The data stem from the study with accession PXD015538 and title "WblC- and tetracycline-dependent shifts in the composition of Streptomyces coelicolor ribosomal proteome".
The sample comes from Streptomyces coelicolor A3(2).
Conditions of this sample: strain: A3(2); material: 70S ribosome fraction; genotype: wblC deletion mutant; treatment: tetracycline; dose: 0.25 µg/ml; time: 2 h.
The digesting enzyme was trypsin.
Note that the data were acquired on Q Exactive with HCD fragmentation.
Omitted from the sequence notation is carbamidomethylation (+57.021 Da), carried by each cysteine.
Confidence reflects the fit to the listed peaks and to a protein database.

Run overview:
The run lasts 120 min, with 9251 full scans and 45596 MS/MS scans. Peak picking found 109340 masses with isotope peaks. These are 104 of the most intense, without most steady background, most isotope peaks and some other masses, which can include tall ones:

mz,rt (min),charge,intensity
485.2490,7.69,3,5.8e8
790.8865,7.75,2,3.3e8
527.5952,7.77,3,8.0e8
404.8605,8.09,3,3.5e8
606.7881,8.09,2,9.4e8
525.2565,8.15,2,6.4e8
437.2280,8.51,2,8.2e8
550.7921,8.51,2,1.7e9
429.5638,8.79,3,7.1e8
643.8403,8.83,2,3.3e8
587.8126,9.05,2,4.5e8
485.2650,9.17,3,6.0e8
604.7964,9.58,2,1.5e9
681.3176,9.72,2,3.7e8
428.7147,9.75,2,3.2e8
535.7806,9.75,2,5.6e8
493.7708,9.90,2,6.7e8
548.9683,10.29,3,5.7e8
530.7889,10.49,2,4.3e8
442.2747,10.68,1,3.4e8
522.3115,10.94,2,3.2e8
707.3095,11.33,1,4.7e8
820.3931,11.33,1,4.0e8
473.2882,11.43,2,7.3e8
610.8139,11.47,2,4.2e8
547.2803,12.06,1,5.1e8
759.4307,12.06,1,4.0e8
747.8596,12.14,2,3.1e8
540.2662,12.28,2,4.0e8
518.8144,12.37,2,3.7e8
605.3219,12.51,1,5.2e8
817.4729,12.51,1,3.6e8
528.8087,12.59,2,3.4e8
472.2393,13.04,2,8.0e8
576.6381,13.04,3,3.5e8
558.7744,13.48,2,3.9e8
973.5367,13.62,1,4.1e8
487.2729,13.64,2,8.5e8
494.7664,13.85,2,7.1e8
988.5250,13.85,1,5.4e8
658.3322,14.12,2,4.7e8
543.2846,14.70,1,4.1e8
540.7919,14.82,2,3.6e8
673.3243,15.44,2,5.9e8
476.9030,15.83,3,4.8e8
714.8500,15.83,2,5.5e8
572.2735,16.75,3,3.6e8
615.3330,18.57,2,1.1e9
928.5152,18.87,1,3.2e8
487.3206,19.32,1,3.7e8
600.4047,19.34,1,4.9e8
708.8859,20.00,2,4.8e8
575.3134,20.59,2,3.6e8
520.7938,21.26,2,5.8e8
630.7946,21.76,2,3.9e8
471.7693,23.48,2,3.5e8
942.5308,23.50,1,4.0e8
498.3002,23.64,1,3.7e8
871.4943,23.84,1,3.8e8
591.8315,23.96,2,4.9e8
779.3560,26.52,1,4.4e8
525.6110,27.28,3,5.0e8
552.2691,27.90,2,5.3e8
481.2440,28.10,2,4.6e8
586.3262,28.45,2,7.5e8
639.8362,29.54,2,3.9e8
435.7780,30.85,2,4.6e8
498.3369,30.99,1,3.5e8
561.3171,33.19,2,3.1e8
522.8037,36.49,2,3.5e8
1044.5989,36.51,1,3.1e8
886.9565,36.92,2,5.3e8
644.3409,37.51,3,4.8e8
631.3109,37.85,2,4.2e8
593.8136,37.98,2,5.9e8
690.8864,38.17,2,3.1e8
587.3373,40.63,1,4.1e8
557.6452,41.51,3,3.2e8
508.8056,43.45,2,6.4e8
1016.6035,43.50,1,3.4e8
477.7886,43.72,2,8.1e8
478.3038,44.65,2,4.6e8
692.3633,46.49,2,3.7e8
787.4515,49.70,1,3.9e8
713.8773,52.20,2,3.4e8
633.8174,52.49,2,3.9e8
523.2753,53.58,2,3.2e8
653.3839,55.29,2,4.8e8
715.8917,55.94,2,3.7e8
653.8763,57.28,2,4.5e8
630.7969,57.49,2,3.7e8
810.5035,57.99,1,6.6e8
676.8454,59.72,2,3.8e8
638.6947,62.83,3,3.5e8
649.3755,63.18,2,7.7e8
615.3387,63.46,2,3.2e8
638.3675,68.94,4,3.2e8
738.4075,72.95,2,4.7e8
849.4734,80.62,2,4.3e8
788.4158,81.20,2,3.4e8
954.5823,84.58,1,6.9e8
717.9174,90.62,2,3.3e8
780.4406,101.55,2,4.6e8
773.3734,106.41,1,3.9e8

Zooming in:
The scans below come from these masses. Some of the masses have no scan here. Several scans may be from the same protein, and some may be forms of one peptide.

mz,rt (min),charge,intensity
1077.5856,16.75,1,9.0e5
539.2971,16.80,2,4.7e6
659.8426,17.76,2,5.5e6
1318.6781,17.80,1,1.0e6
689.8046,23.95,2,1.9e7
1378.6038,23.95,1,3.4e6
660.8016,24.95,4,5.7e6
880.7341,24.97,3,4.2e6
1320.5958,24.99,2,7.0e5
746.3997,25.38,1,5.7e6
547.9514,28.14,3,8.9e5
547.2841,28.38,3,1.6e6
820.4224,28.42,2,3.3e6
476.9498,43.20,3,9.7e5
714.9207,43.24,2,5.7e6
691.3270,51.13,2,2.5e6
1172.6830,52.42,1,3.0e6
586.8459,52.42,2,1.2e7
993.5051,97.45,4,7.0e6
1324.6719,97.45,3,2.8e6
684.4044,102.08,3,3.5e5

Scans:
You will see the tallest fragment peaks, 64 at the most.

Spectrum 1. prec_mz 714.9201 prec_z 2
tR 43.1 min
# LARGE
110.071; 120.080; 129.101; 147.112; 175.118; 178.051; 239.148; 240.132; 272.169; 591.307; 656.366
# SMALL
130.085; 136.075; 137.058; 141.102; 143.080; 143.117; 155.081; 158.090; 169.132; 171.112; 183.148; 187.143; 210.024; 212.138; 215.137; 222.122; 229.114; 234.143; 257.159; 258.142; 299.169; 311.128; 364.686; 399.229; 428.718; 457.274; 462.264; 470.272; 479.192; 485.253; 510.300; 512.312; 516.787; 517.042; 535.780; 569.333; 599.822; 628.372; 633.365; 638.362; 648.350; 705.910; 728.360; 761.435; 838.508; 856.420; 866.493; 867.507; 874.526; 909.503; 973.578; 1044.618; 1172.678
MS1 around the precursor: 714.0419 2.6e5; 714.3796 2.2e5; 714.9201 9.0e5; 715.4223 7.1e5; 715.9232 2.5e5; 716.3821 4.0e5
Ions assigned:
y1 +K: 147.112
y6: 648.350
y7 +I: 761.435
y9 +VL: 973.578
y10 +A: 1044.618
y11 +Q: 1172.678
b2 +QK: 257.159
y1-H2O: 129.101
y1-NH3: 130.085
y2-H2O: 258.142
b2-H2O: 239.148
b2-NH3: 240.132
parent-H2O++: 705.910
QAV internal: 299.169
Assignment: QKQAVLISTALEK
Estimated confidence: 99%
Lower-ranked matches: none

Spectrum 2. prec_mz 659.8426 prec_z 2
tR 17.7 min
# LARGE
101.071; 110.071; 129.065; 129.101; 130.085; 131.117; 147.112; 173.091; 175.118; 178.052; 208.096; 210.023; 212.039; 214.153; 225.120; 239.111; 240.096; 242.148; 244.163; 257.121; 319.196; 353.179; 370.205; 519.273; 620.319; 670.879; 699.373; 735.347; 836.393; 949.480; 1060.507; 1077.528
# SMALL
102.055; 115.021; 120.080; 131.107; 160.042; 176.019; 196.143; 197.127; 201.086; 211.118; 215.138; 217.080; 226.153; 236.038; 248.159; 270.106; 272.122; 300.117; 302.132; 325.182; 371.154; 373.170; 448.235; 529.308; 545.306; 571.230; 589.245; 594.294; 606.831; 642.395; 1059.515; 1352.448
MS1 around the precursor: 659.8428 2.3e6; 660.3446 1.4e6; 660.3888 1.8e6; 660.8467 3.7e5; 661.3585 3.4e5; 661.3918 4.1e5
Ions assigned:
y1 +K: 147.112
y2 +T: 248.159
y3 +A: 319.196
y4 +E: 448.235
y5 +A: 519.273
y6 +T: 620.319
y7 +D: 735.347
y8 +T: 836.393
y9 +I: 949.480
y10 +Q: 1077.528
b2 +IQ: 242.148
b3 +Q: 370.205
y1-H2O: 129.101
y1-NH3: 130.085
y10-H2O: 1059.515
y10-NH3: 1060.507
y11-H2O++: 594.294
b2-NH3: 225.120
b3-NH3: 353.179
a2: 214.153
TA internal: 173.091
IT-H2O internal: 197.127
AE internal: 201.086
IT internal: 215.138
TD internal: 217.080
QQ internal: 257.121
AEA internal: 272.122
TAE internal: 302.132
TAEA internal: 373.170
imm(Q): 101.071
imm(E): 102.055
Assignment: IQQITDTAEATK
Estimated confidence: 99%
Lower-ranked matches: none

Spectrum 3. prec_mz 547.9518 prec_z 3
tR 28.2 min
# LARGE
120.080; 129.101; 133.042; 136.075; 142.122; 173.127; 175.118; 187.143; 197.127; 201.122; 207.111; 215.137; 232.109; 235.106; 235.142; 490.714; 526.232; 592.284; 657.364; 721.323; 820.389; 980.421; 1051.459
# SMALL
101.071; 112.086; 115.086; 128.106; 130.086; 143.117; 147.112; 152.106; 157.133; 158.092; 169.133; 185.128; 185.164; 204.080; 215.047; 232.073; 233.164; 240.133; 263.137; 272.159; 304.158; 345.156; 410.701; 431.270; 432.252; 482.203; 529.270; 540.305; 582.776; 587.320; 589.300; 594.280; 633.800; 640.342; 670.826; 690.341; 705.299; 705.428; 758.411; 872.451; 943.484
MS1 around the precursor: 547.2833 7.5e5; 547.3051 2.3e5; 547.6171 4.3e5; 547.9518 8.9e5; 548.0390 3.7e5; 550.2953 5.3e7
Ions assigned:
y1 +K: 147.112
y3 +RQ: 431.270
y5 +PE: 657.364
y6 +T: 758.411
y7 +N: 872.451
y8 +A: 943.484
y10++ +AY: 589.300
y11++ +Y: 670.826
b2 +SL: 201.122
y1-H2O: 129.101
y1-NH3: 130.086
y5-NH3: 640.342
a2: 173.127
imm(Q): 101.071
imm(R-NH3): 112.086
imm(Y): 136.075
Assignment: SLVYAYANTPERQK isolated at M+2
Estimated confidence: 99%
Lower-ranked matches: none

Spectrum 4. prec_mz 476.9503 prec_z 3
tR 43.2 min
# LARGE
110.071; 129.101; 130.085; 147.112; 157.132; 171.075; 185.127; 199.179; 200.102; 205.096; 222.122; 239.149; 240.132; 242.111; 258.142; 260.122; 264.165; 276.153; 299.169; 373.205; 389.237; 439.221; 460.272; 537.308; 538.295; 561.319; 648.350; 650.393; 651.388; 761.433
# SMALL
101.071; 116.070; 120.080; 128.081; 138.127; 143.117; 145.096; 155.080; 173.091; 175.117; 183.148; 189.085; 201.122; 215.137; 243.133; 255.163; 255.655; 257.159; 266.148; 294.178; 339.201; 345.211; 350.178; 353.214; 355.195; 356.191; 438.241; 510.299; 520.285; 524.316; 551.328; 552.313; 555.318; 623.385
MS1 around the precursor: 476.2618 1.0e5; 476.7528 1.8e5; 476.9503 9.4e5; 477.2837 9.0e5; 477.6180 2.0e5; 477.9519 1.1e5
Same neutral mass as scan 1, in a different charge state and at about the same time. The peaks in common include that scan's b2, y1, y6 and y7.
Ions assigned:
y1 +K: 147.112
y2 +E: 276.153
y3 +L: 389.237
y4 +A: 460.272
y5 +T: 561.319
y6 +S: 648.350
y7 +I: 761.433
b2 +QK: 257.159
b5 +QAV: 555.318
y1-H2O: 129.101
y1-NH3: 130.085
y2-H2O: 258.142
b2-H2O: 239.149
b2-NH3: 240.132
b2-H2O++: 120.080
b4-H2O: 438.241
b4-NH3: 439.221
b5-H2O: 537.308
b5-NH3: 538.295
b6-H2O: 650.393
a1: 101.071
TA-CO internal: 145.096
TA-H2O internal: 155.080
AL-CO internal: 157.132
ST-H2O internal: 171.075
TA internal: 173.091
AL internal: 185.127
ST internal: 189.085
QA internal: 200.102
IS internal: 201.122
LE-CO internal: 215.137
STA-H2O internal: 242.111
LE internal: 243.133
STA internal: 260.122
QAV internal: 299.169
ISTA internal: 373.205
Assignment: QKQAVLISTALEK
Estimated confidence: 99%
Lower-ranked matches: none

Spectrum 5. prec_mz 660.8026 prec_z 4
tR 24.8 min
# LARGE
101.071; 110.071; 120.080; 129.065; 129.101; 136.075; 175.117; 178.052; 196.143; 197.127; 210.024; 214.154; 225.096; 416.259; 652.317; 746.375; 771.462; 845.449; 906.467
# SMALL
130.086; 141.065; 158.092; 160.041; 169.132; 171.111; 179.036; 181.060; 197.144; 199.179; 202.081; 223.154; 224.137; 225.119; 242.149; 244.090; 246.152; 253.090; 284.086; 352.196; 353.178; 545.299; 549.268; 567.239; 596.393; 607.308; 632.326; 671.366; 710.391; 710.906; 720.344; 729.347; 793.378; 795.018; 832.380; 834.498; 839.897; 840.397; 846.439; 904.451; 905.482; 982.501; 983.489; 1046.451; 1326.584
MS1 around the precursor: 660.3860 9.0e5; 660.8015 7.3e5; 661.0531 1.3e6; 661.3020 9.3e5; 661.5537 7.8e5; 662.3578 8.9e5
Ions assigned:
y1 +R: 175.117
y3 +IQ: 416.259
y4 +E: 545.299
y5 +S: 632.326
y6 +N: 746.375
y7 +V: 845.449
y8 +H: 982.501
y9++ +D: 549.268
y11 +ND: 1326.584
y12++ +I: 720.344
y14++ +SH: 832.380
b2 +QI: 242.149
y1-NH3: 158.092
y6-NH3: 729.347
b2-H2O: 224.137
b2-NH3: 225.119
b3-H2O: 352.196
b3-NH3: 353.178
b10-H2O: 1046.451
a1: 101.071
a2: 214.154
GA internal: 129.065
SN internal: 202.081
SH internal: 225.096
QD internal: 244.090
DH internal: 253.090
imm(H): 110.071
imm(Y): 136.075
Assignment: QIQDGASNYSHINDDHVNSEIQR
Estimated confidence: 99%
Lower-ranked matches: none

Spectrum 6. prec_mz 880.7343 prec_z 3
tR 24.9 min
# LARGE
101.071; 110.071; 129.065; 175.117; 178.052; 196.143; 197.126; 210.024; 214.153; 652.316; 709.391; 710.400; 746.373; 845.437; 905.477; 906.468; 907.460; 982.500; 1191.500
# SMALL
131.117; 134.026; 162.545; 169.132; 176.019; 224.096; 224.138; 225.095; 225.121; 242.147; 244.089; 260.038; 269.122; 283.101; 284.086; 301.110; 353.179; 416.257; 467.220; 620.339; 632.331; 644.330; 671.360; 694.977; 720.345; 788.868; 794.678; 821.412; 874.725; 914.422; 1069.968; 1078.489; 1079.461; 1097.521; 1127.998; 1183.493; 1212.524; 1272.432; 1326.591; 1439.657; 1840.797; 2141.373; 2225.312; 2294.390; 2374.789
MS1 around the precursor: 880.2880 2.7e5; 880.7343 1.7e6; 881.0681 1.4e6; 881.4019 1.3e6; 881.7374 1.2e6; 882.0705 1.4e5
Same neutral mass as scan 5, in a different charge state and at about the same time. The peaks in common include scan 5's y1, y3, y5, y6, y7, y8, y11 and y12++.
Ions assigned:
y1 +R: 175.117
y3 +IQ: 416.257
y5 +SE: 632.331
y6 +N: 746.373
y7 +V: 845.437
y8 +H: 982.500
y9 +D: 1097.521
y11 +ND: 1326.591
y12++ +I: 720.345
y13++ +H: 788.868
y19++: 1078.489
b2 +QI: 242.147
y19-NH3++: 1069.968
y21-NH3++: 1191.500
b2-H2O: 224.138
b2-NH3: 225.121
b3-NH3: 353.179
b4-H2O: 467.220
b11-H2O: 1183.493
a1: 101.071
a2: 214.153
parent-H2O+++: 874.725
DGA internal: 244.089
QDG internal: 301.110
imm(H): 110.071
Assignment: QIQDGASNYSHINDDHVNSEIQR
Estimated confidence: 99%
Lower-ranked matches: none

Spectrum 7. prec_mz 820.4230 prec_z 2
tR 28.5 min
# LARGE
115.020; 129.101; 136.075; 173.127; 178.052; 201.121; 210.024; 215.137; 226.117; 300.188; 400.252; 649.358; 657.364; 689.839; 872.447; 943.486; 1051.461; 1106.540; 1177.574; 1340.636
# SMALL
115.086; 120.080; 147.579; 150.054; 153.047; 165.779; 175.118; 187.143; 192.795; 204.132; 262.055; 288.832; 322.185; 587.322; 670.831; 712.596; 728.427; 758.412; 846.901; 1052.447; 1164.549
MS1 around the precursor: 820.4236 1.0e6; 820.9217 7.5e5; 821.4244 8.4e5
Ions assigned:
y5: 657.364
y6 +T: 758.412
y7 +N: 872.447
y8 +A: 943.486
y9 +Y: 1106.540
y10 +A: 1177.574
y11 +Y: 1340.636
y11++: 670.831
b2 +SL: 201.121
b3 +V: 300.188
y1-H2O: 129.101
a2: 173.127
imm(Y): 136.075
Assignment: SLVYAYANTPERQK
Estimated confidence: 99%
Lower-ranked matches: none

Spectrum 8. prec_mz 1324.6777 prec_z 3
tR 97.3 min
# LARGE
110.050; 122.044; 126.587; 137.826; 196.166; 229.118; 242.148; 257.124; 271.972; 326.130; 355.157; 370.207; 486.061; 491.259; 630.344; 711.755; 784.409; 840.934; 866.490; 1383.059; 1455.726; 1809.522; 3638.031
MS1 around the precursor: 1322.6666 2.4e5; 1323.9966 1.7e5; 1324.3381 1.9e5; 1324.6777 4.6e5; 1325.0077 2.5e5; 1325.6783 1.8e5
Ions assigned:
y6: 784.409
b2 +IQ: 242.148
b3 +Q: 370.207
Assignment: IQQITDTAEATKAWAELNEYISKEVNPAAPIYYTK isolated at M+2
Estimated confidence: 55%
Lower-ranked matches: none of these 45%

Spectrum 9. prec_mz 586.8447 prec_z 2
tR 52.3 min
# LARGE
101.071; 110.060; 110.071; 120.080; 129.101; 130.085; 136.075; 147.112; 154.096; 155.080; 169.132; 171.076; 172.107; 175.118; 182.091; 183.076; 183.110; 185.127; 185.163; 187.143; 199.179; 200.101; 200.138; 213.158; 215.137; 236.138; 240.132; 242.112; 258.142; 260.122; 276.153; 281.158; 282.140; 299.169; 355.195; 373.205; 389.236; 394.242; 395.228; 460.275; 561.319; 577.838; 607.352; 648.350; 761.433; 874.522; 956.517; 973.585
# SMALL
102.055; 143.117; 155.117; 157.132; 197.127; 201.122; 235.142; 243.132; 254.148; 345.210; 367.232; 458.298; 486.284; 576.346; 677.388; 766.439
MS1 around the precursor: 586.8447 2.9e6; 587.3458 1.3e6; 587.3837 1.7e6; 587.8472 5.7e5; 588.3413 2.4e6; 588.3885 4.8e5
Compared with scan 1, the neutral mass is about 256.15 Da lighter. The peaks in common include scan 1's y1, y6, y7 and y9.
Ions assigned:
y1 +K: 147.112
y2 +E: 276.153
y3 +L: 389.236
y4 +A: 460.275
y5 +T: 561.319
y6 +S: 648.350
y7 +I: 761.433
y8 +L: 874.522
y9 +V: 973.585
b2 +QA: 200.101
b3 +V: 299.169
y1-H2O: 129.101
y1-NH3: 130.085
y2-H2O: 258.142
b2-H2O: 182.091
b2-NH3: 183.076
b3-H2O: 281.158
b3-NH3: 282.140
b4-H2O: 394.242
b4-NH3: 395.228
b8-H2O: 766.439
a1: 101.071
a2: 172.107
parent-H2O++: 577.838
AL-CO internal: 157.132
IS-H2O internal: 183.110
AL internal: 185.127
VL-CO internal: 185.163
IS internal: 201.122
VL internal: 213.158
LE-CO internal: 215.137
STA-H2O internal: 242.112
LE internal: 243.132
STA internal: 260.122
ISTA internal: 373.205
imm(E): 102.055
Assignment: QAVLISTALEK
Estimated confidence: 99%
Lower-ranked matches: none

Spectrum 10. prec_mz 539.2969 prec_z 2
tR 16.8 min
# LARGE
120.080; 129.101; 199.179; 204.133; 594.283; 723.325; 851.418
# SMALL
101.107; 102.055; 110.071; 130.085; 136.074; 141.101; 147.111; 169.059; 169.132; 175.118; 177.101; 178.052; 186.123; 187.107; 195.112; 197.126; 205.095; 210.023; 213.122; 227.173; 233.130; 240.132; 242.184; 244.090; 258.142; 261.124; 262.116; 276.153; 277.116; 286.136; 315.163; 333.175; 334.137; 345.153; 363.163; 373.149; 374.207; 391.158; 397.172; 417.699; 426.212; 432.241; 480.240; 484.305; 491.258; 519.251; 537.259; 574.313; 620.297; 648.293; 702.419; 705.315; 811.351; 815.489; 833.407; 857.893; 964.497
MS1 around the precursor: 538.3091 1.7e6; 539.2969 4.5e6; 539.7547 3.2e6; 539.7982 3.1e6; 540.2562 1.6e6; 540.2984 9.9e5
Ions assigned:
y1 +K: 147.111
y2 +G: 204.133
y3 +E: 333.175
y4 +F: 480.240
y5 +G: 537.259
y6 +G: 594.283
y7 +E: 723.325
y8 +K: 851.418
y8++: 426.212
y9 +I: 964.497
b2 +LI: 227.173
b4 +KE: 484.305
y1-H2O: 129.101
y1-NH3: 130.085
y2-H2O: 186.123
y2-NH3: 187.107
y3-H2O: 315.163
y5-H2O: 519.251
y7-H2O: 705.315
y8-H2O: 833.407
y8-NH3++: 417.699
a2: 199.179
GF-CO internal: 177.101
GF internal: 205.095
KE-H2O internal: 240.132
IK internal: 242.184
EGG internal: 244.090
KE internal: 258.142
GGF internal: 262.116
FE internal: 277.116
GFE internal: 334.137
EGGF internal: 391.158
imm(K): 101.107
imm(E): 102.055
imm(F): 120.080
Assignment: LIKEGGFEGK
Estimated confidence: 99%
Lower-ranked matches: none

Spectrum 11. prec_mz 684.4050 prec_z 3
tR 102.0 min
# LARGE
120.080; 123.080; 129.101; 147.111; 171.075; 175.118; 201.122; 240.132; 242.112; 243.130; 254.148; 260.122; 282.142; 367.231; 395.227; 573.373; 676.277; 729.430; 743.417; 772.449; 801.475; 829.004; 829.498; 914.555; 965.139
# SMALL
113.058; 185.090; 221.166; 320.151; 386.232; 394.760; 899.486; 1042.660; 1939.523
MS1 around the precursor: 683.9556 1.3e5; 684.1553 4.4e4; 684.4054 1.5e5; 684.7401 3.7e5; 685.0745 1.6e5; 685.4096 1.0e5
Ions assigned:
y1 +K: 147.111
y7: 801.475
y8 +I: 914.555
y9 +K: 1042.660
y14++: 772.449
y15++ +I: 829.004
b3 +[Gln->pyro-Glu]-QAV: 282.142
b4 +L: 395.227
y1-H2O: 129.101
y3-NH3: 386.232
a3: 254.148
a4: 367.231
STA-H2O internal: 242.112
STA internal: 260.122
Assignment: [Gln->pyro-Glu]-QAVLISTALEKIGLDIQKK
Estimated confidence: 90%
Lower-ranked matches: none

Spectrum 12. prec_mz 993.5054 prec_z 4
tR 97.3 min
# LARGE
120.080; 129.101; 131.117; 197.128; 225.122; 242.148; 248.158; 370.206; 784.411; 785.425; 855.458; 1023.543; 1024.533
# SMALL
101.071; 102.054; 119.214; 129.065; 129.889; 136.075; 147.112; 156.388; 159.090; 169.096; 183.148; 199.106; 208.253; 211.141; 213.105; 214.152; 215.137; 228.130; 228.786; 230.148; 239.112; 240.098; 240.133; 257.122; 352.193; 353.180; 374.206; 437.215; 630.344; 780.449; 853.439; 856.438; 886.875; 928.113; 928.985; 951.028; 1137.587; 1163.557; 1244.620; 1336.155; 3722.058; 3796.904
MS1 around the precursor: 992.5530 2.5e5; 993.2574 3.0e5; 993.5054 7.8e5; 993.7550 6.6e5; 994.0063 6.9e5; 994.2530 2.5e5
Ions assigned:
y1 +K: 147.112
y2 +T: 248.158
y6: 784.411
y7 +A: 855.458
y9 +PA: 1023.543
y10 +N: 1137.587
y16++: 928.985
b2 +IQ: 242.148
b3 +Q: 370.206
y1-H2O: 129.101
y2-H2O: 230.148
b2-NH3: 225.122
b3-H2O: 352.193
b3-NH3: 353.180
b8-H2O: 853.439
a2: 214.152
PA internal: 169.096
PI-CO internal: 183.148
IT-H2O internal: 197.128
PI internal: 211.141
IT internal: 215.137
LN internal: 228.130
PAA internal: 240.133
QQ internal: 257.122
PIY internal: 374.206
imm(Q): 101.071
imm(E): 102.054
imm(Y): 136.075
imm(W): 159.090
Assignment: IQQITDTAEATKAWAELNEYISKEVNPAAPIYYTK isolated at M+1
Estimated confidence: 80%
Lower-ranked matches: IQQITDTAEATKAWAELN[Deamidated]EYISKEVNPAAPIYYTK 10%

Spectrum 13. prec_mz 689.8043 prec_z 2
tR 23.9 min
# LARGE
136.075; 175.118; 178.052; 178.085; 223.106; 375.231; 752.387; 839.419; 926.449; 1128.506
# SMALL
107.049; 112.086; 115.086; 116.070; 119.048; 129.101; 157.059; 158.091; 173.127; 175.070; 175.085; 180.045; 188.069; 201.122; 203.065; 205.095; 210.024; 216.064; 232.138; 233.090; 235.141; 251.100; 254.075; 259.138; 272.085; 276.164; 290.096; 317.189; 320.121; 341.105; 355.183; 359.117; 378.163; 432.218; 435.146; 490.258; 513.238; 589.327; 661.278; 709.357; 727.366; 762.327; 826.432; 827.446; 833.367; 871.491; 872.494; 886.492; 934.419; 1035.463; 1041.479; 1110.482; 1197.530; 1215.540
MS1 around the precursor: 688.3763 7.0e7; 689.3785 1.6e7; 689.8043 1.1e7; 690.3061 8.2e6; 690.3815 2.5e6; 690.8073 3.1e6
Ions assigned:
y1 +R: 175.118
y2 +T: 276.164
y3 +V: 375.231
y4 +D: 490.258
y5 +V: 589.327
y6 +Y: 752.387
y7 +S: 839.419
y8 +S: 926.449
y9 +D: 1041.479
y10 +S: 1128.506
y11 +S: 1215.540
b2 +YS: 251.100
y1-NH3: 158.091
y2-NH3: 259.138
y11-H2O: 1197.530
b2-H2O: 233.090
b3-H2O: 320.121
b4-H2O: 435.146
a2: 223.106
SS-H2O internal: 157.059
VT-CO internal: 173.127
SS internal: 175.070
VT internal: 201.122
SD internal: 203.065
SSD-H2O internal: 272.085
SSD internal: 290.096
YVD internal: 378.163
imm(R-NH3): 112.086
imm(Y): 136.075
Assignment: YSSDSSYVDVTR
Estimated confidence: 99%
Lower-ranked matches: none

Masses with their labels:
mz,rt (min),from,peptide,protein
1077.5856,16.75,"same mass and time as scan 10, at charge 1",LIKEGGFEGK,bldKB
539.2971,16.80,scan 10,LIKEGGFEGK,bldKB
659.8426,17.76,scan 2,IQQITDTAEATK,bldKB
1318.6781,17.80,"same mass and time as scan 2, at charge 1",IQQITDTAEATK,bldKB
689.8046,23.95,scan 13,YSSDSSYVDVTR,bldKB
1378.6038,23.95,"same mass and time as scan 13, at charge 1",YSSDSSYVDVTR,bldKB
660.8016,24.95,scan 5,QIQDGASNYSHINDDHVNSEIQR,bldKB
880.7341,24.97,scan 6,QIQDGASNYSHINDDHVNSEIQR,bldKB
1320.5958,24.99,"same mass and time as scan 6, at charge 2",QIQDGASNYSHINDDHVNSEIQR,bldKB
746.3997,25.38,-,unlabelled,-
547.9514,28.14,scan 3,SLVYAYANTPERQK isolated at M+2,bldKB
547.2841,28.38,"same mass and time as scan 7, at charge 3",SLVYAYANTPERQK,bldKB
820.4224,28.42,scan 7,SLVYAYANTPERQK,bldKB
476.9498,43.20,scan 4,QKQAVLISTALEK,bldKB
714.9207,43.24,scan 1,QKQAVLISTALEK,bldKB
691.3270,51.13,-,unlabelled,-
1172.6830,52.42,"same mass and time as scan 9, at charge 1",QAVLISTALEK,bldKB
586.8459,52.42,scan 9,QAVLISTALEK,bldKB
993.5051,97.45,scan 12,IQQITDTAEATKAWAELNEYISKEVNPAAPIYYTK isolated at M+1 (uncertain),bldKB
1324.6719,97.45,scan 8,IQQITDTAEATKAWAELNEYISKEVNPAAPIYYTK isolated at M+2 (uncertain),"bldKB, if the peptide is right"
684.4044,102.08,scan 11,[Gln->pyro-Glu]-QAVLISTALEKIGLDIQKK,bldKB

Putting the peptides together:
- Scans 1, 2, 3, 4, 5, 6, 7, 9, 10, 11, 12 and 13: 9 peptides of BldKB, putative ABC transport system lipoprotein (bldKB, Q93IU2). These scans cover residues 427-469, 513-570 and 584-595 of its 600 residues. Scan 8 may belong here too.